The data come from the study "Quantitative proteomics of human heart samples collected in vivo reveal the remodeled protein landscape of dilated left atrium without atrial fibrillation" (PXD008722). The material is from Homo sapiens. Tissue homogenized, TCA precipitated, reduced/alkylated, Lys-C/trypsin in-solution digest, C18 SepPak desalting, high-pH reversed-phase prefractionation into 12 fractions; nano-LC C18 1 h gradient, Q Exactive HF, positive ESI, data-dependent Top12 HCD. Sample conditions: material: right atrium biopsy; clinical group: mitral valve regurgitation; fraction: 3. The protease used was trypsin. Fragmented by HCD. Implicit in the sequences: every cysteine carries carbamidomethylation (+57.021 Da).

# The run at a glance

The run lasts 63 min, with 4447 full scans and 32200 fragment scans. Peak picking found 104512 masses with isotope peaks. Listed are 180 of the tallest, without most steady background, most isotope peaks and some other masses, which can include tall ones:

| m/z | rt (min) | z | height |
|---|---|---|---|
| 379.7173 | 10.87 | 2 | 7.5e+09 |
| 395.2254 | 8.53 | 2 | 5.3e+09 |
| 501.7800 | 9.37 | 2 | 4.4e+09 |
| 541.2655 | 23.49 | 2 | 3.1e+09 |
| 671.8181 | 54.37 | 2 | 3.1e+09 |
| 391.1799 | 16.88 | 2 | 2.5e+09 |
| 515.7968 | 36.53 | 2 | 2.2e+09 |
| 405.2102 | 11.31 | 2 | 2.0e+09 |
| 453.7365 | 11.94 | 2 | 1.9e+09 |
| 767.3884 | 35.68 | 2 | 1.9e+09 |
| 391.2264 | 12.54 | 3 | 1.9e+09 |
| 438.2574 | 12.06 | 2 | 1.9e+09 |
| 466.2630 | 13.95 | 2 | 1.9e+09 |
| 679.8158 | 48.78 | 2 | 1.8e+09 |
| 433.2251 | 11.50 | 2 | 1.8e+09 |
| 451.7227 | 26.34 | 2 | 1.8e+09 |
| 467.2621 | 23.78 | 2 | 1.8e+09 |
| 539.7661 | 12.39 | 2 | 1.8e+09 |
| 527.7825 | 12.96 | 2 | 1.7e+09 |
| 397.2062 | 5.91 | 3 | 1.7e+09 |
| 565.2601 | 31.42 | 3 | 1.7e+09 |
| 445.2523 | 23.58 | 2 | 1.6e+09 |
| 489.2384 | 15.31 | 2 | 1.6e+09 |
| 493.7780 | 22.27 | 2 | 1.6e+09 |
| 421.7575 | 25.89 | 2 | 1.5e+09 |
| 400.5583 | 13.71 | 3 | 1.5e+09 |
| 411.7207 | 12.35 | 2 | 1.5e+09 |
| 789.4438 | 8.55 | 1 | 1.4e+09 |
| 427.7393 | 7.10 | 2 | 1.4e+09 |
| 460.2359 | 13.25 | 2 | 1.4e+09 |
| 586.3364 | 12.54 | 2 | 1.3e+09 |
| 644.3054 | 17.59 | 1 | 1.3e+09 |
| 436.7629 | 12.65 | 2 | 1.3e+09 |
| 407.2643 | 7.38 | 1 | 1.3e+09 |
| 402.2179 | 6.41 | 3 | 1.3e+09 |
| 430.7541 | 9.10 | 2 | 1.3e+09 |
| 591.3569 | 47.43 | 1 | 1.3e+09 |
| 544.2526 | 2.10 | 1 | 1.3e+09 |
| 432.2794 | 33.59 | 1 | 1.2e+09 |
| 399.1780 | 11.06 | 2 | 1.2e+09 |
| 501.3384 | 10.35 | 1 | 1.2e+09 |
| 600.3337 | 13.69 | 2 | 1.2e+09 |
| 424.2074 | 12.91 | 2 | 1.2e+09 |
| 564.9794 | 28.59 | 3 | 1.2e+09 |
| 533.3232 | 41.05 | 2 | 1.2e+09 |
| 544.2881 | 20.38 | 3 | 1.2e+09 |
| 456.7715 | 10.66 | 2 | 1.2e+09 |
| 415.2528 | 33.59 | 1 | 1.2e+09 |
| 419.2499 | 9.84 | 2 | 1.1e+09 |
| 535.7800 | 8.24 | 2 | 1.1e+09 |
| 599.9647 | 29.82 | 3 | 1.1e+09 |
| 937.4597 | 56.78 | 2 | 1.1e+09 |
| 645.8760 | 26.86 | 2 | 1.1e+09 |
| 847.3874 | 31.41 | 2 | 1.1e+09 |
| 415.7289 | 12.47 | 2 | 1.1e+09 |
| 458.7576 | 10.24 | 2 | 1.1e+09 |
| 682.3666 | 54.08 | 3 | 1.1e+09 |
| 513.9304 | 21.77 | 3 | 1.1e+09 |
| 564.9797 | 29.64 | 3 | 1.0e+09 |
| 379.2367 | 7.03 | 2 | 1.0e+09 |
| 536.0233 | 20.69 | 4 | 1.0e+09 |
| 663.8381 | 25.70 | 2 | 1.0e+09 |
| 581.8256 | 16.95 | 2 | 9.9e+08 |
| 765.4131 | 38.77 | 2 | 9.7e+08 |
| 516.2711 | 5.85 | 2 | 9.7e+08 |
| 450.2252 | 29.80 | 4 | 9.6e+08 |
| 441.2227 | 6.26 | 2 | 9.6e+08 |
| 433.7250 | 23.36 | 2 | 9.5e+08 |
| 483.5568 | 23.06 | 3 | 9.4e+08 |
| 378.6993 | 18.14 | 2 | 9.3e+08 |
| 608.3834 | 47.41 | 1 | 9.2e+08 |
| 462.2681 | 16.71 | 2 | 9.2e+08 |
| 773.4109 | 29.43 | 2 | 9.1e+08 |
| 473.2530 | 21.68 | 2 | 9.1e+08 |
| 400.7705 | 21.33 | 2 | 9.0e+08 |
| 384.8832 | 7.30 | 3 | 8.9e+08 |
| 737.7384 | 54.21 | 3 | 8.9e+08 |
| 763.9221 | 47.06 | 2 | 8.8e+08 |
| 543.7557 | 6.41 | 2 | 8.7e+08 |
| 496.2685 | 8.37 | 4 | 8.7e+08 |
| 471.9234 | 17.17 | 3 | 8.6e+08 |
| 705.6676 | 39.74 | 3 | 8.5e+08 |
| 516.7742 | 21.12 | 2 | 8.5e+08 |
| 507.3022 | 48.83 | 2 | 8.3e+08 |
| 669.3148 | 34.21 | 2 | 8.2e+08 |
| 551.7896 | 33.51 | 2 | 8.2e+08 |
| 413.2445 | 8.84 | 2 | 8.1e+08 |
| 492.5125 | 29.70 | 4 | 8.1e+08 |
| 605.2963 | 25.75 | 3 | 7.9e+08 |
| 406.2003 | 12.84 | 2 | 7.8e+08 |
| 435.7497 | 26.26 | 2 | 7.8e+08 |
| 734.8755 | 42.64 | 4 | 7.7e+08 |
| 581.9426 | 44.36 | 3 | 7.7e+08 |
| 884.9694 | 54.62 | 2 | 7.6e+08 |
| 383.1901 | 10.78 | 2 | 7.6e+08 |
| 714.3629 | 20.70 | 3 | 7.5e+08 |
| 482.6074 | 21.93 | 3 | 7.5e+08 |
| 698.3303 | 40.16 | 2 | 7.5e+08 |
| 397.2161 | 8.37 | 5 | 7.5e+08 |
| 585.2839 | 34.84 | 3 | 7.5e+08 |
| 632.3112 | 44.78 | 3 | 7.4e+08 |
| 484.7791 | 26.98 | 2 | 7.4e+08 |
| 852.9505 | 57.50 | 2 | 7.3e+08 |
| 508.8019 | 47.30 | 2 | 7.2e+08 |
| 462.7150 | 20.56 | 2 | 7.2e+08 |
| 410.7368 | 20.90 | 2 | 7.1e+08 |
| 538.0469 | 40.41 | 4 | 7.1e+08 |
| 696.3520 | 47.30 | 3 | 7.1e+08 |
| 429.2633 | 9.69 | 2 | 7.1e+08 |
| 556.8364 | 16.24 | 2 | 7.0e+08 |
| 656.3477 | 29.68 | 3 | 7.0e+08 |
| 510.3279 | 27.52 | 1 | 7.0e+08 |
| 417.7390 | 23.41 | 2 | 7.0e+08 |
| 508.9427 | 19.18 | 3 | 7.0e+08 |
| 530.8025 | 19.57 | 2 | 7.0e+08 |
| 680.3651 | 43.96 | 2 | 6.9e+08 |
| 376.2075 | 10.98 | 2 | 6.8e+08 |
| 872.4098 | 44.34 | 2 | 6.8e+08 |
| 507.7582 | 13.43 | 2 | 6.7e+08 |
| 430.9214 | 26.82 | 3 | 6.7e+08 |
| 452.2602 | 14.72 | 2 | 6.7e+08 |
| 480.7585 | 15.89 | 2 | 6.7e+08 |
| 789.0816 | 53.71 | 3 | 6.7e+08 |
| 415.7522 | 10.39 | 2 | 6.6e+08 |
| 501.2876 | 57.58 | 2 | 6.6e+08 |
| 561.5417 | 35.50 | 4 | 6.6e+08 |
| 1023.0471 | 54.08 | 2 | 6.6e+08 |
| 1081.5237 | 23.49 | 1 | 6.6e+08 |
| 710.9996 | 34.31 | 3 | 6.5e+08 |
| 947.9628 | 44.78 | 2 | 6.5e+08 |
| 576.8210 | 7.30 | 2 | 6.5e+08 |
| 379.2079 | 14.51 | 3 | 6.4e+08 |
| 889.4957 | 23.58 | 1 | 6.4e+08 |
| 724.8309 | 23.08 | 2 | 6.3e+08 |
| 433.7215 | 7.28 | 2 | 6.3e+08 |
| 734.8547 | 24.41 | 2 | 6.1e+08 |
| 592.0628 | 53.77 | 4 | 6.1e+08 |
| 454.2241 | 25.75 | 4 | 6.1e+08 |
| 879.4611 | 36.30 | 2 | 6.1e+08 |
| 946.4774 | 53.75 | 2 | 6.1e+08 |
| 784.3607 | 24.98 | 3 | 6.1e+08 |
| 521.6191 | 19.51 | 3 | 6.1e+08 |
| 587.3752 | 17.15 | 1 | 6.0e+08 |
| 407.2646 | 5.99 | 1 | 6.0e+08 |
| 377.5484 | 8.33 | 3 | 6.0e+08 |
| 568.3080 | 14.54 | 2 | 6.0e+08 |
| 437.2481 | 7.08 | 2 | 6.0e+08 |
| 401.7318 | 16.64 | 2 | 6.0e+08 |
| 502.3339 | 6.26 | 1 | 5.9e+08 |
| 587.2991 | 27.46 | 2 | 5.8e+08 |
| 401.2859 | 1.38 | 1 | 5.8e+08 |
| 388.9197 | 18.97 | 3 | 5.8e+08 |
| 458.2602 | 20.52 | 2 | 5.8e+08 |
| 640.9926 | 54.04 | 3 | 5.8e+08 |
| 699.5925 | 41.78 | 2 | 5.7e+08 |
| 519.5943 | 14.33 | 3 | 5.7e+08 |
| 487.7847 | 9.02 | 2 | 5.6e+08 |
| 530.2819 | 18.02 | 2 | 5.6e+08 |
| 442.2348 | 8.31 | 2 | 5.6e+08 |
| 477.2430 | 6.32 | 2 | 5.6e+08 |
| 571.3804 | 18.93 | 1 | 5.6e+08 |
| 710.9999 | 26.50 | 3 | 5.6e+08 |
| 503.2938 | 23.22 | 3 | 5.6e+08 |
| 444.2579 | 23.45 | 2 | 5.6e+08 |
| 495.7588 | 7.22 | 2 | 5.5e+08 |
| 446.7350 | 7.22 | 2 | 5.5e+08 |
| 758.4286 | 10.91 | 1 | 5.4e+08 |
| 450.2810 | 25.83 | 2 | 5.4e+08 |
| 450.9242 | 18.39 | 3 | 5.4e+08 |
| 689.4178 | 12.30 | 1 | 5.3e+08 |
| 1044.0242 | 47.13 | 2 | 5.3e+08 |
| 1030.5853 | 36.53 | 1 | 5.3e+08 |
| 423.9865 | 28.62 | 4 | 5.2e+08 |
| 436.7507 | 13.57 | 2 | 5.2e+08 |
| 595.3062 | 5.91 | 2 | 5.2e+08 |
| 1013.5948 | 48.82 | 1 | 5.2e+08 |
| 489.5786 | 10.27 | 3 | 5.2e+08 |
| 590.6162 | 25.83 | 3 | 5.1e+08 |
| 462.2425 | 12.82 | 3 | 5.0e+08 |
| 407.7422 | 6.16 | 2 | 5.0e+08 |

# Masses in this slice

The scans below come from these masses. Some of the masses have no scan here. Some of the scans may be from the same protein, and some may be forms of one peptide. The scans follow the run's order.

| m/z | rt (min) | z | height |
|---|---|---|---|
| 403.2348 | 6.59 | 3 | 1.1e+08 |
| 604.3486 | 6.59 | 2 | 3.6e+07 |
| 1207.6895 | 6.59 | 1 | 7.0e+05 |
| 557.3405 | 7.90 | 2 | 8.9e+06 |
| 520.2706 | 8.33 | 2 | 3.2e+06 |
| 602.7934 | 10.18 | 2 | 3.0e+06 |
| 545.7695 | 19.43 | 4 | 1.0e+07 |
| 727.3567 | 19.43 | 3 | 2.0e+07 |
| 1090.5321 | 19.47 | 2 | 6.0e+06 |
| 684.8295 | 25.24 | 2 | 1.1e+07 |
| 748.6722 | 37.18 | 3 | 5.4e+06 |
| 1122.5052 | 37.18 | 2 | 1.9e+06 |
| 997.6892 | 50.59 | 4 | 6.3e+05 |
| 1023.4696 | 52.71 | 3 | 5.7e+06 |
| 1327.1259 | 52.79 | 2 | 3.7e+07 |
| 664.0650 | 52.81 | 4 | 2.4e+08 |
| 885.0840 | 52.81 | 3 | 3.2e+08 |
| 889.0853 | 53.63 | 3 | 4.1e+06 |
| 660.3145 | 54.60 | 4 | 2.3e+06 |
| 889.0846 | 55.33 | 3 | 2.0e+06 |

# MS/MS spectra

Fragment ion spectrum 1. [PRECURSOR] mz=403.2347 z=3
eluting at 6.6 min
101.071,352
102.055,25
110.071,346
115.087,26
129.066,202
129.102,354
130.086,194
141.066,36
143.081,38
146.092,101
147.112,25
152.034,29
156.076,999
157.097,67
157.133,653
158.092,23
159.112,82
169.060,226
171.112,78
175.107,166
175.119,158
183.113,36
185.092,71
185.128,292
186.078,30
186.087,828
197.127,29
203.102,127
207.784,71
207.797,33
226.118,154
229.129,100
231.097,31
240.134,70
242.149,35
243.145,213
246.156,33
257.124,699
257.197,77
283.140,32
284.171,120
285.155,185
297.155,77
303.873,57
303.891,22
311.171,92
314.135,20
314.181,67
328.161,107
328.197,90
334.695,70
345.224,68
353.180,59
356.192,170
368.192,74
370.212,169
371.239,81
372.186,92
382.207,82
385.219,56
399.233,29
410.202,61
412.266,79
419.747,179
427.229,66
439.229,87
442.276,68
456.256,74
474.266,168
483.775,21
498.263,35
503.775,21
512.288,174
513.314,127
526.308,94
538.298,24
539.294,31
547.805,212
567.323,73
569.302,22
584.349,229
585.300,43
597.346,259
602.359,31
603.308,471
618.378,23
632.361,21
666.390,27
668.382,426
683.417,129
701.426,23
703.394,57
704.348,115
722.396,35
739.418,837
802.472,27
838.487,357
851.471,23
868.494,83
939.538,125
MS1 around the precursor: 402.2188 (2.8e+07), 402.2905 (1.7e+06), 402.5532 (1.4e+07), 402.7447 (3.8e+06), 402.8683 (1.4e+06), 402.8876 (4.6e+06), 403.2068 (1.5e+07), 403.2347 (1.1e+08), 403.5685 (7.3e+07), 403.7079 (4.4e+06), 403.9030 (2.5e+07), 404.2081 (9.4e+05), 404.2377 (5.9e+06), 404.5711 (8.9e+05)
Fragment matches: 156.08 -> y1; 284.17 -> y2; 412.27 -> y3; 526.31 -> y4; 597.35 -> y5; 668.38 -> y6; 334.70 -> y6++; 739.42 -> y7; 838.49 -> y8; 419.75 -> y8++; 483.78 -> y9++; 512.29 -> y10++; 547.81 -> y11++; 185.13 -> b2; 242.15 -> b3; 722.40 -> y7-NH3; 503.78 -> y10-NH3++; 539.29 -> y11-NH3++; 353.18 -> b4-NH3; 157.13 -> a2; 257.12 -> AGQ internal; 285.16 -> GQV internal; 314.18 -> ANK internal; 328.16 -> AAAN internal; 356.19 -> AGQV internal; 371.24 -> NKK internal; 385.22 -> AANK internal; 442.28 -> ANKK internal; 101.07 -> immonium Q; 110.07 -> immonium H
Proposed sequence: IAGQVAAANKKH
Match probability: 99%
From: Small ribosomal subunit protein eS19 (RPS19, P39019)

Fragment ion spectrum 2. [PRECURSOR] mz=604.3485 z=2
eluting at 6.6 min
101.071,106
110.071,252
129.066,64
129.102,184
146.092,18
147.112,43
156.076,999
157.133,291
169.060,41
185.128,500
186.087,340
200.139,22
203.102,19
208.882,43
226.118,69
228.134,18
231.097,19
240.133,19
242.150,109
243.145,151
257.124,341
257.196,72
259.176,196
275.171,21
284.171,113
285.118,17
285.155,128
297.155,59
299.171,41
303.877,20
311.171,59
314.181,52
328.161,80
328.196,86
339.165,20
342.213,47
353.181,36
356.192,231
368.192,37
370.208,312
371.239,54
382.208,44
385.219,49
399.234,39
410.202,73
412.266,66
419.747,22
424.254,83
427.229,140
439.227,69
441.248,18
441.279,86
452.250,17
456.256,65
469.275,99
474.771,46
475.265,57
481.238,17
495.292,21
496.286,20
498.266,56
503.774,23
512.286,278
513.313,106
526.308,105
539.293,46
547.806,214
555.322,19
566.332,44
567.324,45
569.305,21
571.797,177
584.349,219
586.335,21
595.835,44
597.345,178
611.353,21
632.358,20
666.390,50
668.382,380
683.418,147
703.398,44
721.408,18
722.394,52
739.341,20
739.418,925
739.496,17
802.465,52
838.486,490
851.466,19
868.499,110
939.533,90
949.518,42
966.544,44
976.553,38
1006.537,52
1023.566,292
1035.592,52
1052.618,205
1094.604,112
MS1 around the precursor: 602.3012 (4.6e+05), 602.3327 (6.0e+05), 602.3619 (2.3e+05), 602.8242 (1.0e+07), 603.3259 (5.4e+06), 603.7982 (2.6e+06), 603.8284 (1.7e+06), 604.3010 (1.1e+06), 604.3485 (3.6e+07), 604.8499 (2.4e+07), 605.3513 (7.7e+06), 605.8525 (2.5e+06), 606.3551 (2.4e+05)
The same neutral mass as scan 1, at another charge and at about the same time. Recurring here: scan 1's y4, y5, y6, y7, y8, y8++, y10++ and y11++.
Fragment matches: 156.08 -> y1; 284.17 -> y2; 412.27 -> y3; 526.31 -> y4; 597.35 -> y5; 668.38 -> y6; 739.42 -> y7; 838.49 -> y8; 419.75 -> y8++; 966.54 -> y9; 1023.57 -> y10; 512.29 -> y10++; 1094.60 -> y11; 547.81 -> y11++; 185.13 -> b2; 242.15 -> b3; 370.21 -> b4; 469.28 -> b5; 611.35 -> b7; 1052.62 -> b11; 722.39 -> y7-NH3; 949.52 -> y9-NH3; 475.27 -> y9-NH3++; 1006.54 -> y10-NH3; 503.77 -> y10-NH3++; 539.29 -> y11-NH3++; 353.18 -> b4-NH3; 452.25 -> b5-NH3; 1035.59 -> b11-NH3; 157.13 -> a2; 342.21 -> a4; 441.28 -> a5; 595.84 -> prec-NH3++; 129.07 -> AG internal; 186.09 -> GQ internal; 200.14 -> QV-CO internal; 228.13 -> QV internal; 243.15 -> NK internal; 257.12 -> AGQ internal; 257.20 -> KK internal; 285.16 -> GQV internal; 299.17 -> QVA internal; 314.18 -> ANK internal; 328.16 -> AAAN internal; 356.19 -> AGQV internal; 371.24 -> NKK internal; 385.22 -> AANK internal; 101.07 -> immonium Q; 110.07 -> immonium H
Proposed sequence: IAGQVAAANKKH
Match probability: 99%
From: Small ribosomal subunit protein eS19 (RPS19, P39019)

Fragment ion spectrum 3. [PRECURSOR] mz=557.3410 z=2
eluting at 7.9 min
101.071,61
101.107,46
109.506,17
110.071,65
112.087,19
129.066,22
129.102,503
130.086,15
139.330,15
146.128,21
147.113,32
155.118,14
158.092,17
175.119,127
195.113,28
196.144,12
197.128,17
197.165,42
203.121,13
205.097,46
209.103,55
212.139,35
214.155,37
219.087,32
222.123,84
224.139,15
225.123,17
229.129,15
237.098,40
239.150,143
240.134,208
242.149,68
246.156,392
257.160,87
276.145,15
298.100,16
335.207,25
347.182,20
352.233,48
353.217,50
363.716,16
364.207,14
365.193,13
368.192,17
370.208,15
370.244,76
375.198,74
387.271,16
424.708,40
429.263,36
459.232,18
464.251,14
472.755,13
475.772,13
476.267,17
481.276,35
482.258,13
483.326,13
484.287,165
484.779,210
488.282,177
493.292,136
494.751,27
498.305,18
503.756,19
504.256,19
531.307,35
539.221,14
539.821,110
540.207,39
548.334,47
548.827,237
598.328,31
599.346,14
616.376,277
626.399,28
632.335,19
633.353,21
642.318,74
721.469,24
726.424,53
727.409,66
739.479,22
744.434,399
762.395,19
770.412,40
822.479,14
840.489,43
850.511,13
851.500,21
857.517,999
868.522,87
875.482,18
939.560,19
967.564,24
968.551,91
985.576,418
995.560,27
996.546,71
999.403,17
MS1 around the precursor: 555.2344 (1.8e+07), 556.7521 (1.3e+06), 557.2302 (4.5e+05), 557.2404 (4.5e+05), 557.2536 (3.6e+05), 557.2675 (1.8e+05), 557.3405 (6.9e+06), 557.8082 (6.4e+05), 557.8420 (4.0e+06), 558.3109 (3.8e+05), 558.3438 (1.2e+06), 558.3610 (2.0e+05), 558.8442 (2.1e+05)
Fragment matches: 175.12 -> y1; 246.16 -> y2; 375.20 -> y3; 488.28 -> y4; 616.38 -> y5; 744.43 -> y6; 857.52 -> y7; 429.26 -> y7++; 985.58 -> y8; 493.29 -> y8++; 257.16 -> b2; 370.24 -> b3; 498.31 -> b4; 626.40 -> b5; 739.48 -> b6; 868.52 -> b7; 939.56 -> b8; 158.09 -> y1-NH3; 229.13 -> y2-NH3; 599.35 -> y5-NH3; 726.42 -> y6-H2O; 727.41 -> y6-NH3; 363.72 -> y6-H2O++; 364.21 -> y6-NH3++; 840.49 -> y7-NH3; 967.56 -> y8-H2O; 968.55 -> y8-NH3; 484.29 -> y8-H2O++; 484.78 -> y8-NH3++; 239.15 -> b2-H2O; 240.13 -> b2-NH3; 352.23 -> b3-H2O; 353.22 -> b3-NH3; 481.28 -> b4-NH3; 721.47 -> b6-H2O; 850.51 -> b7-H2O; 851.50 -> b7-NH3; 101.11 -> a1; 548.33 -> prec-H2O++; 548.83 -> prec-NH3++; 214.16 -> QI-CO internal; 242.15 -> QI internal; 370.21 -> QIQ internal; 483.33 -> IQKL internal; 101.07 -> immonium Q; 112.09 -> immonium R-NH3
Proposed sequence: KQIQKLEAR
Match probability: 50%
Not ruled out: KQLQKLEAR [50%]
These differ only by I and L, which have the same mass.
From: Myosin-6 (MYH6, P13533) (or a close relative)

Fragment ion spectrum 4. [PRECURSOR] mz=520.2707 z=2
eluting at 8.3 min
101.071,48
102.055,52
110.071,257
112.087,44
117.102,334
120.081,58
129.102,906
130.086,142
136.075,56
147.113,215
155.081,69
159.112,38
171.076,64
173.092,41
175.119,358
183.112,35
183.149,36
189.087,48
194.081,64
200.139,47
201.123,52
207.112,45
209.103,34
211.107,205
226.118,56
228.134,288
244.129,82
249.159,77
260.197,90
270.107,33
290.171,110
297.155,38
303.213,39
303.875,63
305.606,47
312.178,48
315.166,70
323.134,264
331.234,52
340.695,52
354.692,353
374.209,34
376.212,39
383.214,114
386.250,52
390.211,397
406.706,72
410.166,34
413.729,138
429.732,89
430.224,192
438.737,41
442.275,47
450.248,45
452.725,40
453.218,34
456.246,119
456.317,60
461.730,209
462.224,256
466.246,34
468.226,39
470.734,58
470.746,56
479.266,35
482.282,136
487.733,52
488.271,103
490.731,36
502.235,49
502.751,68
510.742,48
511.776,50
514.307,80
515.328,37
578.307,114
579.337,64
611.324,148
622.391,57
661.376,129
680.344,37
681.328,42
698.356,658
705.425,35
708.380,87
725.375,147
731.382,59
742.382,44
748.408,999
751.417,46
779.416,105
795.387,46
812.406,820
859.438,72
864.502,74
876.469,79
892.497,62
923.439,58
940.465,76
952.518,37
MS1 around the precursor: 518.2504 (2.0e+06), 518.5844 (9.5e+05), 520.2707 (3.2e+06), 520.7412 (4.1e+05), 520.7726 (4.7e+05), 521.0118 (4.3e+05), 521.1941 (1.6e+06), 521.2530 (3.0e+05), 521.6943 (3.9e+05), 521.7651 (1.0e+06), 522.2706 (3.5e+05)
Fragment matches: 175.12 -> y1; 303.21 -> y2; 450.25 -> y3; 578.31 -> y4; 725.38 -> y5; 812.41 -> y6; 406.71 -> y6++; 940.47 -> y7; 470.73 -> y7++; 228.13 -> b2; 315.17 -> b3; 386.25 -> y3-CH4SO; 514.31 -> y4-CH4SO; 661.38 -> y5-CH4SO; 748.41 -> y6-CH4SO; 795.39 -> y6-NH3; 876.47 -> y7-CH4SO; 923.44 -> y7-NH3; 438.74 -> y7-CH4SO++; 461.73 -> y7-H2O++; 462.22 -> y7-NH3++; 211.11 -> b2-NH3; 297.16 -> b3-H2O; 200.14 -> a2; 488.27 -> prec-CH4SO++; 101.07 -> immonium Q; 112.09 -> immonium R-NH3; 120.08 -> immonium F
Proposed sequence: VQSFQM[Oxidation]KR
Match probability: 99%
From: Vacuolar protein sorting-associated protein 35 (VPS35, Q96QK1)

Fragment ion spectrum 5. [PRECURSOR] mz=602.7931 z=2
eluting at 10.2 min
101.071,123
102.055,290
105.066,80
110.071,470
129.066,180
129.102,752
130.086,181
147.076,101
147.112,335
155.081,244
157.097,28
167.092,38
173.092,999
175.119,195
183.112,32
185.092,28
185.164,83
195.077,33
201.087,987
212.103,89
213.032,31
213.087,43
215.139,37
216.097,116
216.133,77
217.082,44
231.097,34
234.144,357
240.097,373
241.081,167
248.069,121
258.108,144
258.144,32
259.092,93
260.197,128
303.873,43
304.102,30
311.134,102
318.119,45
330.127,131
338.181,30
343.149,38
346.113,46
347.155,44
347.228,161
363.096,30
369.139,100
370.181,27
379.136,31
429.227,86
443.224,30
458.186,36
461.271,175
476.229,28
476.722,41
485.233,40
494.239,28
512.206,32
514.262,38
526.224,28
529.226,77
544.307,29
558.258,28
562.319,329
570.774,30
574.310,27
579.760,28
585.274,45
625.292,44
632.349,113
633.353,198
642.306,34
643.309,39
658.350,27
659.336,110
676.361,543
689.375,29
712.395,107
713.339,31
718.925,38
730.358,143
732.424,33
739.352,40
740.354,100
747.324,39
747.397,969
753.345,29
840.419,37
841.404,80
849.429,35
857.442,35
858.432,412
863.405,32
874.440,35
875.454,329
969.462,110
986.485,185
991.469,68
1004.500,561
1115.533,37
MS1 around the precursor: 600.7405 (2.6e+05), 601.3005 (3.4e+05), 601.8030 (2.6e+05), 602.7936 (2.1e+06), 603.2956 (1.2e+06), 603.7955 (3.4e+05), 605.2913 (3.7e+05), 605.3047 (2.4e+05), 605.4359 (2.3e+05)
Fragment matches: 147.11 -> y1; 234.14 -> y2; 347.23 -> y3; 461.27 -> y4; 562.32 -> y5; 676.36 -> y6; 747.40 -> y7; 875.45 -> y8; 1004.50 -> y9; 201.09 -> b2; 330.13 -> b3; 458.19 -> b4; 529.23 -> b5; 129.10 -> y1-H2O; 130.09 -> y1-NH3; 216.13 -> y2-H2O; 544.31 -> y5-H2O; 658.35 -> y6-H2O; 659.34 -> y6-NH3; 857.44 -> y8-H2O; 858.43 -> y8-NH3; 429.23 -> y8-H2O++; 986.49 -> y9-H2O; 494.24 -> y9-NH3++; 1115.53 -> y10-H2O; 173.09 -> a2; 216.10 -> NT internal; 231.10 -> EE-CO internal; 240.10 -> EQ-H2O internal; 241.08 -> EE-H2O internal; 258.11 -> EQ internal; 259.09 -> EE internal; 443.22 -> NTNL internal; 101.07 -> immonium Q; 102.06 -> immonium E
Proposed sequence: AEEQANTNLSK
Match probability: 99%
From: Myosin-6 (MYH6, P13533) (or a close relative)

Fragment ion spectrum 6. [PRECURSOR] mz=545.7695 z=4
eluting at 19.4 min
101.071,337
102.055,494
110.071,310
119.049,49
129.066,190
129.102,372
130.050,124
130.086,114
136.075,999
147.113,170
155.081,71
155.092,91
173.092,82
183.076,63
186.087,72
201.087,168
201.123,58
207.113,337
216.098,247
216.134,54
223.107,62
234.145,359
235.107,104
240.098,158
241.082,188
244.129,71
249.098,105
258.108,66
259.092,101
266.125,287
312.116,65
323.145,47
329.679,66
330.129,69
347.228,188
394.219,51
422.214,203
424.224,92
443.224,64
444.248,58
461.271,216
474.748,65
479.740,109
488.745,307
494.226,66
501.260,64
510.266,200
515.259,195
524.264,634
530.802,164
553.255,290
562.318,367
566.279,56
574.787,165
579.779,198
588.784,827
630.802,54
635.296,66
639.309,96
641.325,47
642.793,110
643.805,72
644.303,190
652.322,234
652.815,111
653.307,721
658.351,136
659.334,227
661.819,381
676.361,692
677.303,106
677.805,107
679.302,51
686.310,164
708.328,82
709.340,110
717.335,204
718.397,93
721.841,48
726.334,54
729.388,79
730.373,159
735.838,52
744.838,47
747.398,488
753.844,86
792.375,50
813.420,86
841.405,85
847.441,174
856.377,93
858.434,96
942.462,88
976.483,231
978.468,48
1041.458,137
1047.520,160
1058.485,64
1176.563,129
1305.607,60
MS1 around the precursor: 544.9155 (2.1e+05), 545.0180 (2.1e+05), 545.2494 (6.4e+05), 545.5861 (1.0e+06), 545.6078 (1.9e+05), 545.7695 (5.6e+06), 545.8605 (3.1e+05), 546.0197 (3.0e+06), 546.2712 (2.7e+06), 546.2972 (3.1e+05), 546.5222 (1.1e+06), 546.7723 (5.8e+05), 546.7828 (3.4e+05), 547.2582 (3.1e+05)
Relative to scan 5, this peptide measures about 975.48 Da heavier. The peaks in common include scan 5's y1, y2, y3, y4, y5, y6 and y7. Shifted by that mass: scan 5's b2 to 1176.56 (b10 here), b3 to 1305.61 (b11 here).
Fragment matches: 147.11 -> y1; 234.15 -> y2; 347.23 -> y3; 461.27 -> y4; 562.32 -> y5; 676.36 -> y6; 747.40 -> y7; 235.11 -> b2; 718.40 -> b6; 847.44 -> b7; 424.22 -> b7++; 976.48 -> b8; 488.75 -> b8++; 1047.52 -> b9; 524.26 -> b9++; 1176.56 -> b10; 588.78 -> b10++; 1305.61 -> b11; 653.31 -> b11++; 717.34 -> b12++; 129.10 -> y1-H2O; 130.09 -> y1-NH3; 216.13 -> y2-H2O; 444.25 -> y4-NH3; 658.35 -> y6-H2O; 659.33 -> y6-NH3; 329.68 -> y6-H2O++; 729.39 -> y7-H2O; 730.37 -> y7-NH3; 858.43 -> y8-NH3; 479.74 -> b8-H2O++; 515.26 -> b9-H2O++; 579.78 -> b10-H2O++; 644.30 -> b11-H2O++; 708.33 -> b12-H2O++; 207.11 -> a2; 173.09 -> AE-CO internal; 183.08 -> AE-H2O internal; 186.09 -> AN internal; 201.09 -> AE internal; 201.12 -> LS internal; 216.10 -> NT internal; 240.10 -> EQ-H2O internal; 241.08 -> EE-H2O internal; 258.11 -> EQ internal; 259.09 -> EE internal; 312.12 -> AEE-H2O internal; 330.13 -> AEE internal; 443.22 -> NTNL internal; 101.07 -> immonium Q; 102.06 -> immonium E; 136.08 -> immonium Y
Proposed sequence: AYKRQAEEAEEQANTNLSK
Match probability: 99%
From: Myosin-6 (MYH6, P13533) (or a close relative)

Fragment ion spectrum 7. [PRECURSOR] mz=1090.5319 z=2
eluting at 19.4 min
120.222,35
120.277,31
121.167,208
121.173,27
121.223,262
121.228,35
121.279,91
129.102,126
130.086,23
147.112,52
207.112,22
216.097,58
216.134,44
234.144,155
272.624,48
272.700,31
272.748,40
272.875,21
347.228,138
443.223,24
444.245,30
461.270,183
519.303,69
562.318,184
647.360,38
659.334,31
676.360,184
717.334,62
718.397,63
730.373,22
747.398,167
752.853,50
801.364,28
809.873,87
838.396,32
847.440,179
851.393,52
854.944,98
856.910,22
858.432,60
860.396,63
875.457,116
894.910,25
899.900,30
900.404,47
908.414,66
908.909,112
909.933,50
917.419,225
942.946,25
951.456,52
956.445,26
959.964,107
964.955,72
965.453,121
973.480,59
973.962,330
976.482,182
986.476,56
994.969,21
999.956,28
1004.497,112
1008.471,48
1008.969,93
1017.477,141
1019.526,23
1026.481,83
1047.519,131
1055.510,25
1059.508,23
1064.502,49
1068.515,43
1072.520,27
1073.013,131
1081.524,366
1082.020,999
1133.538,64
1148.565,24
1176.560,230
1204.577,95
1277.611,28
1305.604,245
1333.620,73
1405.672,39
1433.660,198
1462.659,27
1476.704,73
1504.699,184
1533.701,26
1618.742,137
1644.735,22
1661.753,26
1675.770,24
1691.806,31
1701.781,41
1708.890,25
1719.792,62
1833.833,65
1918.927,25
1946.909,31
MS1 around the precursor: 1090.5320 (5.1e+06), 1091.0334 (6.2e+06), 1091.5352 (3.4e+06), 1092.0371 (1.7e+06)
Same neutral mass as scan 6, in a different charge state and at about the same time. Shared peaks include that scan's b12++, y1, y2, y3, y4, y5, y6 and y7.
Fragment matches: 147.11 -> y1; 234.14 -> y2; 347.23 -> y3; 461.27 -> y4; 562.32 -> y5; 676.36 -> y6; 747.40 -> y7; 875.46 -> y8; 1004.50 -> y9; 1133.54 -> y10; 1204.58 -> y11; 1333.62 -> y12; 1462.66 -> y13; 1533.70 -> y14; 1661.75 -> y15; 973.48 -> y17++; 519.30 -> b4; 647.36 -> b5; 718.40 -> b6; 847.44 -> b7; 976.48 -> b8; 1047.52 -> b9; 1176.56 -> b10; 1305.60 -> b11; 1433.66 -> b12; 717.33 -> b12++; 1504.70 -> b13; 752.85 -> b13++; 1618.74 -> b14; 809.87 -> b14++; 1719.79 -> b15; 860.40 -> b15++; 1833.83 -> b16; 917.42 -> b16++; 1946.91 -> b17; 973.96 -> b17++; 1017.48 -> b18++; 129.10 -> y1-H2O; 130.09 -> y1-NH3; 216.13 -> y2-H2O; 444.25 -> y4-NH3; 659.33 -> y6-NH3; 730.37 -> y7-NH3; 858.43 -> y8-NH3; 1644.74 -> y15-NH3; 801.36 -> b14-NH3++; 1701.78 -> b15-H2O; 851.39 -> b15-H2O++; 908.41 -> b16-H2O++; 908.91 -> b16-NH3++; 964.96 -> b17-H2O++; 965.45 -> b17-NH3++; 1008.47 -> b18-H2O++; 1008.97 -> b18-NH3++; 207.11 -> a2; 1019.53 -> a9; 1148.57 -> a10; 1277.61 -> a11; 1405.67 -> a12; 1476.70 -> a13; 1918.93 -> a17; 1081.52 -> prec-H2O++; 1082.02 -> prec-NH3++; 216.10 -> NT internal; 443.22 -> NTNL internal
Proposed sequence: AYKRQAEEAEEQANTNLSK
Match probability: 99%
From: Myosin-6 (MYH6, P13533) (or a close relative)

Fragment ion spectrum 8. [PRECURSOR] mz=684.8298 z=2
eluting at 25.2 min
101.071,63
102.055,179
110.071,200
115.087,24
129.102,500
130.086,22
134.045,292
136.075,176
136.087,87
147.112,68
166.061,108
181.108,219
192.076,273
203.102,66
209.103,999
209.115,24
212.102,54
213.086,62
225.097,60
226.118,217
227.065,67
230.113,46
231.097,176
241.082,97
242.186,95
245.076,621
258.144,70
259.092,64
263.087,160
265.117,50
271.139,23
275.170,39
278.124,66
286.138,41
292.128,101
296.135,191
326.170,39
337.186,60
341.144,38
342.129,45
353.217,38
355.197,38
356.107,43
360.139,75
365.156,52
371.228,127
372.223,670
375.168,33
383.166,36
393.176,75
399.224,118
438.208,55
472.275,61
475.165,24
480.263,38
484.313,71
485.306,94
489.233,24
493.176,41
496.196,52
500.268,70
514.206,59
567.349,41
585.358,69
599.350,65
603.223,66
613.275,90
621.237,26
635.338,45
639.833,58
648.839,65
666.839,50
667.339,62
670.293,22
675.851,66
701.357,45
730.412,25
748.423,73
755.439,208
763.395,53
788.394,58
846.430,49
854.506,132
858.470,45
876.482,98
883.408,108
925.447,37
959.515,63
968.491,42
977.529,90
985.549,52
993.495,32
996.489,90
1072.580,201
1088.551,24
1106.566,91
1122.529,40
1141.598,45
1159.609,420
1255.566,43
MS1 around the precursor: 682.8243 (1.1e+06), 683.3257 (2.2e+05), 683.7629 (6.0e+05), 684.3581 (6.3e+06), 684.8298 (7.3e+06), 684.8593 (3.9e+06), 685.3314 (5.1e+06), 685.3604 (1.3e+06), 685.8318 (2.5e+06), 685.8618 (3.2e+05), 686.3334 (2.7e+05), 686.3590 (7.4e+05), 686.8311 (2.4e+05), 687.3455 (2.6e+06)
Fragment matches: 134.05 -> y1; 263.09 -> y2; 493.18 -> y4; 621.24 -> y5; 1255.57 -> y10; 242.19 -> b2; 371.23 -> b3; 484.31 -> b4; 585.36 -> b5; 748.42 -> b6; 876.48 -> b7; 977.53 -> b8; 1106.57 -> b9; 245.08 -> y2-H2O; 475.17 -> y4-H2O; 603.22 -> y5-H2O; 353.22 -> b3-H2O; 567.35 -> b5-H2O; 730.41 -> b6-H2O; 858.47 -> b7-H2O; 959.52 -> b8-H2O; 480.26 -> b8-H2O++; 1088.55 -> b9-H2O; 342.13 -> TEE-H2O internal; 360.14 -> TEE internal; 375.17 -> TYQ-H2O internal; 393.18 -> TYQ internal; 472.28 -> KELT internal; 101.07 -> immonium Q; 102.06 -> immonium E; 136.08 -> immonium Y
Proposed sequence: IKELTYQTEED
Match probability: 99%
From: Myosin-6 (MYH6, P13533) (or a close relative)

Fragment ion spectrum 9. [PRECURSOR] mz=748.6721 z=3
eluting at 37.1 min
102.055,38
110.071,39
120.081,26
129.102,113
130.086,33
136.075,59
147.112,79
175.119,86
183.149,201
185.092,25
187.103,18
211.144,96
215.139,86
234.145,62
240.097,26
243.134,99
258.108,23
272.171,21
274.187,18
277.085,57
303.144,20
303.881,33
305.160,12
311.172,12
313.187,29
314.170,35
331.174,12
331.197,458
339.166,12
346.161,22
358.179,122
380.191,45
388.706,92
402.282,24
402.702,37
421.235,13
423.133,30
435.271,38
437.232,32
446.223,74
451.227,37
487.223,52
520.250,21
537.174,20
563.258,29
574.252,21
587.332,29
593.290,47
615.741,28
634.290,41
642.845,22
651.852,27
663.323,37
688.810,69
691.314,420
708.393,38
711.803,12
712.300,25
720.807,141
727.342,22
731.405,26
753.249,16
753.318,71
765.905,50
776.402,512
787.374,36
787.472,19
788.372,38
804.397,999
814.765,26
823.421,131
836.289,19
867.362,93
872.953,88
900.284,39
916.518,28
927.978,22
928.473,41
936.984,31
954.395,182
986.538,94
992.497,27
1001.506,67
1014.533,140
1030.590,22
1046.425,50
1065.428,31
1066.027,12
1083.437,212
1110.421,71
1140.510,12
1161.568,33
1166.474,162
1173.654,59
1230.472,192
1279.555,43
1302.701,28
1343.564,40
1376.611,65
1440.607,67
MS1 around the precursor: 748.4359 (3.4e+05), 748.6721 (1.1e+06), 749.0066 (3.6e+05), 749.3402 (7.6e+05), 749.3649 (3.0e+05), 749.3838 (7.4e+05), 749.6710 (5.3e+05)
Fragment matches: 147.11 -> y1; 234.15 -> y2; 331.20 -> y3; 446.22 -> y4; 593.29 -> y5; 753.32 -> y6; 867.36 -> y7; 954.40 -> y8; 1083.44 -> y9; 1230.47 -> y10; 615.74 -> y10++; 1343.56 -> y11; 1440.61 -> y12; 720.81 -> y12++; 520.25 -> b4; 634.29 -> b5; 691.31 -> b6; 346.16 -> b6++; 804.40 -> b7; 402.70 -> b7++; 451.23 -> b8++; 1014.53 -> b9; 1161.57 -> b10; 129.10 -> y1-H2O; 130.09 -> y1-NH3; 313.19 -> y3-H2O; 314.17 -> y3-NH3; 1065.43 -> y9-H2O; 1166.47 -> y10-CH4SO; 1279.56 -> y11-CH4SO; 1376.61 -> y12-CH4SO; 688.81 -> y12-CH4SO++; 711.80 -> y12-H2O++; 712.30 -> y12-NH3++; 303.14 -> b2-NH3; 787.37 -> b7-NH3; 663.32 -> a6; 776.40 -> a7; 986.54 -> a9; 727.34 -> prec-CH4SO+++; 183.15 -> LP-CO internal; 185.09 -> PS internal; 211.14 -> LP internal; 277.09 -> M[Oxidation]E internal; 358.18 -> PIM[Oxidation] internal; 423.13 -> CFD internal; 487.22 -> PIM[Oxidation]E internal; 537.17 -> NCFD internal; 574.25 -> PIM[Oxidation]ES internal; 102.06 -> immonium E; 120.08 -> immonium F; 136.08 -> immonium Y
Proposed sequence: YREANGLPIM[Oxidation]ESNCFDPSK
Match probability: 99%
From: NADH dehydrogenase [ubiquinone] 1 beta subcomplex subunit 11, mitochondrial (NDUFB11, Q9NX14)

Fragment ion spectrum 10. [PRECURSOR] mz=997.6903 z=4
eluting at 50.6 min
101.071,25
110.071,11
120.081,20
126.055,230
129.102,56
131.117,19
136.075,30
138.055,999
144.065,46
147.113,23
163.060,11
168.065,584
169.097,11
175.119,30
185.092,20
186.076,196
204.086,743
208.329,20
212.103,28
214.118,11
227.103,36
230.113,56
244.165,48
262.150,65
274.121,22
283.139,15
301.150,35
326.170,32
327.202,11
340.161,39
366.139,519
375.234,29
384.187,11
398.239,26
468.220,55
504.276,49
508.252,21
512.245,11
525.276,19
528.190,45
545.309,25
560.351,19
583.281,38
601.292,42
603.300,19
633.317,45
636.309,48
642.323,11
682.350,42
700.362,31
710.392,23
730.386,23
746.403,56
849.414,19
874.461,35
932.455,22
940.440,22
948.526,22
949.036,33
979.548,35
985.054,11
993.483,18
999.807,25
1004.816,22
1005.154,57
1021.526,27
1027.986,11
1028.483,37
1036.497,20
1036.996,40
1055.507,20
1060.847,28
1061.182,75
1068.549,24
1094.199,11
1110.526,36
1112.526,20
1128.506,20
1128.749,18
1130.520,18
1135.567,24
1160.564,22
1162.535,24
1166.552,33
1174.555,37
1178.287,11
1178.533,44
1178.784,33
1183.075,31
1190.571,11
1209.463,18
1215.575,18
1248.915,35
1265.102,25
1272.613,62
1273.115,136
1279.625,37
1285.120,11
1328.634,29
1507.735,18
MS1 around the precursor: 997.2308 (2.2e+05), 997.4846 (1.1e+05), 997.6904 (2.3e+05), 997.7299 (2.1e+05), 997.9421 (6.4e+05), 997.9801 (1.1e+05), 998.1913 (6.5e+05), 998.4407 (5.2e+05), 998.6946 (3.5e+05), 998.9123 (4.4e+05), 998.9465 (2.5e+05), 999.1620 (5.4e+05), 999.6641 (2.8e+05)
Fragment matches: no assignments
Proposed sequence: no confident match

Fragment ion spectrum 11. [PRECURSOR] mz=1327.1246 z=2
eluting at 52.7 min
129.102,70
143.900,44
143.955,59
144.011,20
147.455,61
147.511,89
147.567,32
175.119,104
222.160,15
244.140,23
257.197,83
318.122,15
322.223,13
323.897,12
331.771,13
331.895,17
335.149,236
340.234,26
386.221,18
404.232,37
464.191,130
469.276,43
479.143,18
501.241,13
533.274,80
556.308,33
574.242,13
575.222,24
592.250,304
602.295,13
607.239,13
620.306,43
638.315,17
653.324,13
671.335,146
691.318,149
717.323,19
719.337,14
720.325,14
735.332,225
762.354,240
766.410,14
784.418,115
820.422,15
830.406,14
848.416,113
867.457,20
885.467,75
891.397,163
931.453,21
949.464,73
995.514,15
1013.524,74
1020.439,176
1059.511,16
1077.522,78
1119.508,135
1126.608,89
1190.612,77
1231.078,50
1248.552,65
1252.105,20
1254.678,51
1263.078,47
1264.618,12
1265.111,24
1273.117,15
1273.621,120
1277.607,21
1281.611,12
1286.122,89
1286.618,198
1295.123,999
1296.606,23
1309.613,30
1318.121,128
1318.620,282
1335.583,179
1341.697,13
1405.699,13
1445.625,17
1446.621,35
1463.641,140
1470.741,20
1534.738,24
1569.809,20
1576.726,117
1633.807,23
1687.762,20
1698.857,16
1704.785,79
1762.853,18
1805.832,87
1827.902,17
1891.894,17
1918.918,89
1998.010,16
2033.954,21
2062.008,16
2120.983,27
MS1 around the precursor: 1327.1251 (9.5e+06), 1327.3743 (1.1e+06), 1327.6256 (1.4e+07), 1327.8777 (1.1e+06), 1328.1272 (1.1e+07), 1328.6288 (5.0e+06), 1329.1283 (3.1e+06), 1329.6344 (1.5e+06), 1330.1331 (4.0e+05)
Fragment matches: 175.12 -> y1; 335.15 -> y2; 464.19 -> y3; 592.25 -> y4; 691.32 -> y5; 762.35 -> y6; 891.40 -> y7; 1020.44 -> y8; 1119.51 -> y9; 1248.55 -> y10; 1335.58 -> y11; 1463.64 -> y12; 1576.73 -> y13; 1704.79 -> y14; 1805.83 -> y15; 1918.92 -> y16; 2033.95 -> y17; 2120.98 -> y18; 1263.08 -> y21++; 257.20 -> b2; 404.23 -> b3; 533.27 -> b4; 620.31 -> b5; 735.33 -> b6; 848.42 -> b7; 949.46 -> b8; 1077.52 -> b9; 1190.61 -> b10; 1405.70 -> b12; 1534.74 -> b13; 1633.81 -> b14; 1762.85 -> b15; 1891.89 -> b16; 2062.01 -> b18; 318.12 -> y2-NH3; 574.24 -> y4-H2O; 575.22 -> y4-NH3; 1445.63 -> y12-H2O; 1446.62 -> y12-NH3; 1687.76 -> y14-NH3; 1231.08 -> y21-CH4SO++; 340.23 -> b3-CH4SO; 386.22 -> b3-H2O; 469.28 -> b4-CH4SO; 556.31 -> b5-CH4SO; 602.30 -> b5-H2O; 671.34 -> b6-CH4SO; 717.32 -> b6-H2O; 784.42 -> b7-CH4SO; 830.41 -> b7-H2O; 885.47 -> b8-CH4SO; 931.45 -> b8-H2O; 1013.52 -> b9-CH4SO; 1059.51 -> b9-H2O; 1126.61 -> b10-CH4SO; 1341.70 -> b12-CH4SO; 1470.74 -> b13-CH4SO; 1569.81 -> b14-CH4SO; 1698.86 -> b15-CH4SO; 1827.90 -> b16-CH4SO; 1998.01 -> b18-CH4SO; 820.42 -> a7; 1295.12 -> prec-CH4SO++; 1318.12 -> prec-H2O++; 1318.62 -> prec-NH3++; 479.14 -> M[Oxidation]ESD internal
Proposed sequence: KKM[Oxidation]ESDLTQLQSEVEEAVQECR
Match probability: 99%
From: Myosin-6 (MYH6, P13533)

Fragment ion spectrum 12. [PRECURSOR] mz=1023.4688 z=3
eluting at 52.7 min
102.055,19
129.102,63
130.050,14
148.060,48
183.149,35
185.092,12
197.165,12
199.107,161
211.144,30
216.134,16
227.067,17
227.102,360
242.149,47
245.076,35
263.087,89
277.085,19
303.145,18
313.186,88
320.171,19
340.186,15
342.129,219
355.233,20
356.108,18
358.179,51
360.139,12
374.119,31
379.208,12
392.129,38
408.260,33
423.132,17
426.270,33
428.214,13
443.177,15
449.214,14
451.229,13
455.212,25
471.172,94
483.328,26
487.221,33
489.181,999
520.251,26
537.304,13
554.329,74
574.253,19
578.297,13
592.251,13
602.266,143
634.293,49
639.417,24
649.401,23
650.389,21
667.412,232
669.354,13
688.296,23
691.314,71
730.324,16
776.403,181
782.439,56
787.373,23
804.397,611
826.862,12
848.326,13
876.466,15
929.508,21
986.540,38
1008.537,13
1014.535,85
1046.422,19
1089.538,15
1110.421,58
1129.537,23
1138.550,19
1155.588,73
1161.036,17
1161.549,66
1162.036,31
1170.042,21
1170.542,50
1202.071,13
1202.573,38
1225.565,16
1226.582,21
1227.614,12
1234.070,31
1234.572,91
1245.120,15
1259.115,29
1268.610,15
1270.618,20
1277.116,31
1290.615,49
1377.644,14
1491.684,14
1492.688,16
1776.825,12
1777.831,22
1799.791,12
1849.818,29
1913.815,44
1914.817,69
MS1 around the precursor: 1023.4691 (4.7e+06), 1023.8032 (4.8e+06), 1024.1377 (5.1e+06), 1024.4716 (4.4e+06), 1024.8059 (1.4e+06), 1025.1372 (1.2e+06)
Relative to scan 9, the neutral mass is about 824.39 Da heavier. Recurring here: that scan's b4, b5, b6, b7, b8++ and b9. Shifted by that mass: that scan's y3 to 1155.59 (y10 here), y4 to 1270.62 (y11 here).
Fragment matches: 148.06 -> y1; 263.09 -> y2; 392.13 -> y3; 489.18 -> y4; 602.27 -> y5; 730.32 -> y6; 1155.59 -> y10; 578.30 -> y10++; 1270.62 -> y11; 320.17 -> b2; 449.21 -> b3; 520.25 -> b4; 634.29 -> b5; 691.31 -> b6; 804.40 -> b7; 451.23 -> b8++; 1014.54 -> b9; 1290.62 -> b11; 1377.64 -> b12; 1491.68 -> b13; 1913.82 -> b16; 1170.04 -> b20++; 1234.07 -> b21++; 130.05 -> y1-H2O; 245.08 -> y2-H2O; 374.12 -> y3-H2O; 471.17 -> y4-H2O; 303.15 -> b2-NH3; 787.37 -> b7-NH3; 1849.82 -> b16-CH4SO; 1161.04 -> b20-H2O++; 1225.57 -> b21-NH3++; 776.40 -> a7; 986.54 -> a9; 183.15 -> LP-CO internal; 185.09 -> PS internal; 199.11 -> PE-CO internal; 211.14 -> LP internal; 216.13 -> SK internal; 227.10 -> PE internal; 242.15 -> IQ internal; 277.09 -> M[Oxidation]E internal; 313.19 -> PSK internal; 340.19 -> LPE internal; 342.13 -> PED internal; 355.23 -> IQL internal; 358.18 -> PIM[Oxidation] internal; 423.13 -> CFD internal; 426.27 -> PSKI internal; 428.21 -> DPSK internal; 455.21 -> LPED internal; 483.33 -> KIQL internal; 487.22 -> PIM[Oxidation]E internal; 554.33 -> PSKIQ internal; 574.25 -> PIM[Oxidation]ES internal; 667.41 -> PSKIQL internal; 688.30 -> PIM[Oxidation]ESN internal; 102.06 -> immonium E; 1170.54 -> b20++ isotope; 1234.57 -> b21++ isotope; 1492.69 -> b13 isotope; 1914.82 -> b16 isotope
Proposed sequence: YREANGLPIM[Oxidation]ESNCFDPSKIQLPEDE
Match probability: 99%
From: NADH dehydrogenase [ubiquinone] 1 beta subcomplex subunit 11, mitochondrial (NDUFB11, Q9NX14)

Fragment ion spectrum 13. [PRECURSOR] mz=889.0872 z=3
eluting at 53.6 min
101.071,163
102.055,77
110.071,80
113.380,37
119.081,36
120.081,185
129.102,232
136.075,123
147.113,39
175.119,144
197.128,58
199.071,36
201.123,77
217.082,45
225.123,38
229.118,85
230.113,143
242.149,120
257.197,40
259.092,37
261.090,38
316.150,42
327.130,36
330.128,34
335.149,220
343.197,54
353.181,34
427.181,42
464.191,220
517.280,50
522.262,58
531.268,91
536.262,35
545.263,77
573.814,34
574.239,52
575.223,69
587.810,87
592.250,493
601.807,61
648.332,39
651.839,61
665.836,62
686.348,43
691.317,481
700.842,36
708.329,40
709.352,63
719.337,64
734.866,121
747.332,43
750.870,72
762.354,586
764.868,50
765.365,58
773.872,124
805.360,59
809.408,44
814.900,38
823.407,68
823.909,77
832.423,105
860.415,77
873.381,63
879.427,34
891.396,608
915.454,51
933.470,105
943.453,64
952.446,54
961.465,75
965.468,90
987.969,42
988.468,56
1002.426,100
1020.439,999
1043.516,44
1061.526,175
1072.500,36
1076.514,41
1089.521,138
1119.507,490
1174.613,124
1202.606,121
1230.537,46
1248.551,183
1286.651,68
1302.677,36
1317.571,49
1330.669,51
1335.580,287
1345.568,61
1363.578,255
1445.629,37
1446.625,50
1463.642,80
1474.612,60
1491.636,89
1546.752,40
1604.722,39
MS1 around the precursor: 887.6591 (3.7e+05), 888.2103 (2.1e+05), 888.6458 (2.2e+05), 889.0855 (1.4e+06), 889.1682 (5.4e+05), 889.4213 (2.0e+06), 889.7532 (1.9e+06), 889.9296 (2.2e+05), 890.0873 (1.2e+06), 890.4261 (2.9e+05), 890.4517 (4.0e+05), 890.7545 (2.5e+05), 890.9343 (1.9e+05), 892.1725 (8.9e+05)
Fragment matches: 175.12 -> y1; 335.15 -> y2; 464.19 -> y3; 592.25 -> y4; 691.32 -> y5; 762.35 -> y6; 891.40 -> y7; 1020.44 -> y8; 1119.51 -> y9; 1248.55 -> y10; 1363.58 -> y11; 1491.64 -> y12; 1604.72 -> y13; 257.20 -> b2; 129.10 -> b2++; 517.28 -> b4; 719.34 -> b6; 832.42 -> b7; 933.47 -> b8; 1061.53 -> b9; 531.27 -> b9++; 1174.61 -> b10; 587.81 -> b10++; 1302.68 -> b11; 651.84 -> b11++; 709.35 -> b12++; 1546.75 -> b13; 773.87 -> b13++; 823.41 -> b14++; 952.45 -> b16++; 987.97 -> b17++; 574.24 -> y4-H2O; 575.22 -> y4-NH3; 873.38 -> y7-H2O; 1002.43 -> y8-H2O; 1230.54 -> y10-H2O; 1345.57 -> y11-H2O; 1474.61 -> y12-NH3; 915.45 -> b8-H2O; 1043.52 -> b9-H2O; 522.26 -> b9-H2O++; 700.84 -> b12-NH3++; 764.87 -> b13-H2O++; 765.37 -> b13-NH3++; 814.90 -> b14-NH3++; 943.45 -> b16-H2O++; 199.07 -> ES-H2O internal; 201.12 -> DL-CO internal; 217.08 -> ES internal; 229.12 -> DL internal; 230.11 -> TQ internal; 242.15 -> QL internal; 259.09 -> EE internal; 261.09 -> ME internal; 316.15 -> SDL internal; 330.13 -> EEA internal; 343.20 -> LTQ internal; 101.07 -> immonium Q; 102.06 -> immonium E; 823.91 -> b14++ isotope; 988.47 -> b17++ isotope
Proposed sequence: KKMESDLTQLQS[Formyl]EVEEAVQECR
Match probability: 50%
Not ruled out: KKMES[Formyl]DLTQLQSEVEEAVQECR [20%]; KKMESDLT[Formyl]QLQSEVEEAVQECR [10%]; another sequence or form [20%]
Localization is not certain.
From: Myosin-6 (MYH6, P13533), if the peptide is right

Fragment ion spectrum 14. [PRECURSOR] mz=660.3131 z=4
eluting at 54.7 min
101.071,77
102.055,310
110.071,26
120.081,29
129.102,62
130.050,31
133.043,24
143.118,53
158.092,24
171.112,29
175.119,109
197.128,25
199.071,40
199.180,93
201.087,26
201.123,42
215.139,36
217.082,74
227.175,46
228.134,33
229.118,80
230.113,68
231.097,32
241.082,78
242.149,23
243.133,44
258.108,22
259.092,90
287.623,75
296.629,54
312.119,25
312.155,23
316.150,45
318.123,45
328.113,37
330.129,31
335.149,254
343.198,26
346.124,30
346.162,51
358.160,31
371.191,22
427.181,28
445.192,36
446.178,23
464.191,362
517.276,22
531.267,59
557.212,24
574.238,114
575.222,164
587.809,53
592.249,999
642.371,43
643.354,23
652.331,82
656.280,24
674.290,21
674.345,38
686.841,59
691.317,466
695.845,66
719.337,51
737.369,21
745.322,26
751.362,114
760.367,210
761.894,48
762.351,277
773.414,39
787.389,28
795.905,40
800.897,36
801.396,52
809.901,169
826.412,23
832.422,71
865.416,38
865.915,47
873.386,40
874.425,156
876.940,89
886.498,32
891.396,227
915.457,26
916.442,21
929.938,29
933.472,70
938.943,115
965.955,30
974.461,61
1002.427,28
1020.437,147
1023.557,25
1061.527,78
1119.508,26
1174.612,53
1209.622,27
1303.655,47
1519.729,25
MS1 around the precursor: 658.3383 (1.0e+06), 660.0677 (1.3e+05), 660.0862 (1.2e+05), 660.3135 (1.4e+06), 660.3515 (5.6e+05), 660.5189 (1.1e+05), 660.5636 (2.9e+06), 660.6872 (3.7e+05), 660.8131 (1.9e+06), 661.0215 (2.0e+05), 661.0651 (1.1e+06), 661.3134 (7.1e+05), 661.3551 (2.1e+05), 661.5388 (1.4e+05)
Against scan 11, the neutral mass is about 15.01 Da lighter. Recurring here: that scan's y2, y3, y4, y5, y6, y7, y8 and y9. Shifted by that mass: scan 11's b13 to 1519.73.
Fragment matches: 175.12 -> y1; 335.15 -> y2; 464.19 -> y3; 592.25 -> y4; 296.63 -> y4++; 691.32 -> y5; 346.16 -> y5++; 762.35 -> y6; 891.40 -> y7; 1020.44 -> y8; 1119.51 -> y9; 129.10 -> b2++; 517.28 -> b4; 719.34 -> b6; 832.42 -> b7; 933.47 -> b8; 1061.53 -> b9; 531.27 -> b9++; 1174.61 -> b10; 587.81 -> b10++; 1303.66 -> b11; 652.33 -> b11++; 695.85 -> b12++; 1519.73 -> b13; 760.37 -> b13++; 809.90 -> b14++; 874.43 -> b15++; 938.94 -> b16++; 974.46 -> b17++; 158.09 -> y1-NH3; 318.12 -> y2-NH3; 446.18 -> y3-H2O; 574.24 -> y4-H2O; 575.22 -> y4-NH3; 287.62 -> y4-H2O++; 674.29 -> y5-NH3; 745.32 -> y6-NH3; 873.39 -> y7-H2O; 1002.43 -> y8-H2O; 915.46 -> b8-H2O; 916.44 -> b8-NH3; 686.84 -> b12-H2O++; 751.36 -> b13-H2O++; 800.90 -> b14-H2O++; 801.40 -> b14-NH3++; 865.42 -> b15-H2O++; 865.92 -> b15-NH3++; 929.94 -> b16-H2O++; 965.96 -> b17-NH3++; 143.12 -> AV-CO internal; 171.11 -> AV internal; 197.13 -> LT-H2O internal; 199.07 -> ES-H2O internal; 201.09 -> EA internal; 201.12 -> DL-CO internal; 215.14 -> LT internal; 217.08 -> ES internal; 228.13 -> VQ internal; 229.12 -> DL internal; 230.11 -> TQ internal; 231.10 -> EE-CO internal; 241.08 -> EE-H2O internal; 242.15 -> QL internal; 243.13 -> LQ[Deamidated] internal; 258.11 -> QE internal; 259.09 -> EE internal; 312.12 -> EEA-H2O internal; 316.15 -> SDL internal; 328.11 -> Q[Deamidated]SE-H2O internal; 330.13 -> EEA internal; 343.20 -> LTQ internal; 346.12 -> Q[Deamidated]SE internal; 358.16 -> EVE internal; 371.19 -> QLQ[Deamidated] internal; 445.19 -> ESDL internal; 101.07 -> immonium Q; 102.06 -> immonium E; 133.04 -> immonium C(cam)
Proposed sequence: KKMESDLTQLQ[Deamidated]SEVEEAVQECR
Match probability: 99%
From: Myosin-6 (MYH6, P13533)

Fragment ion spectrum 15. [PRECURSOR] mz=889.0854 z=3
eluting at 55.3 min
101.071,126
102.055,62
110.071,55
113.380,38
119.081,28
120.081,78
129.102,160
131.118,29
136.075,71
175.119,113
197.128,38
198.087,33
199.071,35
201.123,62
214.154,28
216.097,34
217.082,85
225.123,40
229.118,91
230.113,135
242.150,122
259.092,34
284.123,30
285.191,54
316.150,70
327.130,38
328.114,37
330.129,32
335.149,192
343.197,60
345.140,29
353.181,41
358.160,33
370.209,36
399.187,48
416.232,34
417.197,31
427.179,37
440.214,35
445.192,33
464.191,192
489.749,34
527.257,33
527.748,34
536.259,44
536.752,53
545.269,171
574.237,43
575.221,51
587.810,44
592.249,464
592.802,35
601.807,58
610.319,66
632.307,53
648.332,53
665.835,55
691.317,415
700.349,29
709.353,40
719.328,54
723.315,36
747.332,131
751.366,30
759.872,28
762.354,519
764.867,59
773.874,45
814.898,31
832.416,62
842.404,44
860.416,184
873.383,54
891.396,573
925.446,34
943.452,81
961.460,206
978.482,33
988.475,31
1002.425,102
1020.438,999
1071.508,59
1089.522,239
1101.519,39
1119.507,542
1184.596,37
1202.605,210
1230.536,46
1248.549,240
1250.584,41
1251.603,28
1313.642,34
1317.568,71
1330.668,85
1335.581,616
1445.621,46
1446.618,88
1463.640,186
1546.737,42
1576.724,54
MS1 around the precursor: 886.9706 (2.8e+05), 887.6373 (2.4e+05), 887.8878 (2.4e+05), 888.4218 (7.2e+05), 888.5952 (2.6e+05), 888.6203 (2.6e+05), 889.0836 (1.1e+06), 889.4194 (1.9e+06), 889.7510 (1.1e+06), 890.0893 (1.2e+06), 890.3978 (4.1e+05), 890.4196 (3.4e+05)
Compared with scan 11, this peptide measures about 12.00 Da heavier. Recurring here: scan 11's y6, y7, y8, y9, y10, y11, y12 and y13. Shifted by that mass: that scan's b3 to 416.23, b4 to 545.27, b5 to 632.31, b6 to 747.33, b7 to 860.42.
Fragment matches: 175.12 -> y1; 335.15 -> y2; 464.19 -> y3; 592.25 -> y4; 691.32 -> y5; 762.35 -> y6; 891.40 -> y7; 1020.44 -> y8; 1119.51 -> y9; 1248.55 -> y10; 1335.58 -> y11; 1463.64 -> y12; 1576.72 -> y13; 285.19 -> b2; 416.23 -> b3; 545.27 -> b4; 632.31 -> b5; 747.33 -> b6; 860.42 -> b7; 961.46 -> b8; 1089.52 -> b9; 1202.61 -> b10; 601.81 -> b10++; 1330.67 -> b11; 665.84 -> b11++; 709.35 -> b12++; 1546.74 -> b13; 773.87 -> b13++; 574.24 -> y4-H2O; 575.22 -> y4-NH3; 873.38 -> y7-H2O; 1002.43 -> y8-H2O; 1230.54 -> y10-H2O; 1317.57 -> y11-H2O; 1445.62 -> y12-H2O; 1446.62 -> y12-NH3; 723.32 -> y12-H2O++; 842.40 -> b7-H2O; 943.45 -> b8-H2O; 1071.51 -> b9-H2O; 536.26 -> b9-H2O++; 536.75 -> b9-NH3++; 1184.60 -> b10-H2O; 592.80 -> b10-H2O++; 1313.64 -> b11-NH3; 700.35 -> b12-H2O++; 764.87 -> b13-H2O++; 814.90 -> b14-NH3++; 832.42 -> a7; 198.09 -> QS-H2O internal; 199.07 -> ES-H2O internal; 201.12 -> DL-CO internal; 214.15 -> QL-CO internal; 216.10 -> QS internal; 217.08 -> ES internal; 229.12 -> DL internal; 230.11 -> TQ internal; 242.15 -> QL internal; 259.09 -> EE internal; 316.15 -> SDL internal; 327.13 -> QSE-H2O internal; 330.13 -> EEA internal; 343.20 -> LTQ internal; 345.14 -> QSE internal; 358.16 -> EVE internal; 370.21 -> QLQ internal; 417.20 -> SDLT internal; 445.19 -> ESDL internal; 101.07 -> immonium Q; 102.06 -> immonium E
Proposed sequence: KK[Formyl]MESDLTQLQSEVEEAVQECR
Match probability: 90%
From: Myosin-6 (MYH6, P13533)

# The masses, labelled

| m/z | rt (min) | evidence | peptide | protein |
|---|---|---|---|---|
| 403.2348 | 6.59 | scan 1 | IAGQVAAANKKH | RPS19 |
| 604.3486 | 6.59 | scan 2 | IAGQVAAANKKH | RPS19 |
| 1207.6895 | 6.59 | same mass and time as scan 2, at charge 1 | IAGQVAAANKKH | RPS19 |
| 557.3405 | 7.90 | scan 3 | KQIQKLEAR (I or L uncertain) | MYH6 (or a close relative) |
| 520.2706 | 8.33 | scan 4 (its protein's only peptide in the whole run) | VQSFQM[Oxidation]KR | VPS35 (rests on one peptide) |
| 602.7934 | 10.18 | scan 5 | AEEQANTNLSK | MYH6 (or a close relative) |
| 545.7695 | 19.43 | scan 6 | AYKRQAEEAEEQANTNLSK | MYH6 (or a close relative) |
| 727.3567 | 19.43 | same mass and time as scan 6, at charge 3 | AYKRQAEEAEEQANTNLSK | MYH6 (or a close relative) |
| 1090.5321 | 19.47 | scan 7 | AYKRQAEEAEEQANTNLSK | MYH6 (or a close relative) |
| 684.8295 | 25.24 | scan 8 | IKELTYQTEED | MYH6 (or a close relative) |
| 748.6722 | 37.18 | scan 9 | YREANGLPIM[Oxidation]ESNCFDPSK | NDUFB11 |
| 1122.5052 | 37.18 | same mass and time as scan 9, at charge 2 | YREANGLPIM[Oxidation]ESNCFDPSK | NDUFB11 |
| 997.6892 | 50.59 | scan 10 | unlabelled | - |
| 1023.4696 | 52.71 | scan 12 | YREANGLPIM[Oxidation]ESNCFDPSKIQLPEDE | NDUFB11 |
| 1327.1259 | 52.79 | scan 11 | KKM[Oxidation]ESDLTQLQSEVEEAVQECR | MYH6 |
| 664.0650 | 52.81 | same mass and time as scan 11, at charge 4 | KKM[Oxidation]ESDLTQLQSEVEEAVQECR | MYH6 |
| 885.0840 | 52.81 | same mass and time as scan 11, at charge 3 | KKM[Oxidation]ESDLTQLQSEVEEAVQECR | MYH6 |
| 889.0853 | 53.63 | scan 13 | KKMESDLTQLQS[Formyl]EVEEAVQECR (only a guess) | MYH6, if the peptide is right |
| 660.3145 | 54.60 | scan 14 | KKMESDLTQLQ[Deamidated]SEVEEAVQECR | MYH6 |
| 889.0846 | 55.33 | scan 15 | KK[Formyl]MESDLTQLQSEVEEAVQECR | MYH6 |

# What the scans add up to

- Scans 3, 5, 6, 7, 8, 11, 14 and 15: 5 peptides of Myosin-6 (MYH6, P13533). These scans cover residues 1730-1751, 1812-1820, 1849-1859 and 1879-1897 of its 1939 residues. 4 of the peptides could also come from a close relative. Scan 13 may belong here too.
- Scans 9 and 12: 2 peptides of NADH dehydrogenase [ubiquinone] 1 beta subcomplex subunit 11, mitochondrial (NDUFB11, Q9NX14). These scans cover residues 128-153 of its 153 residues.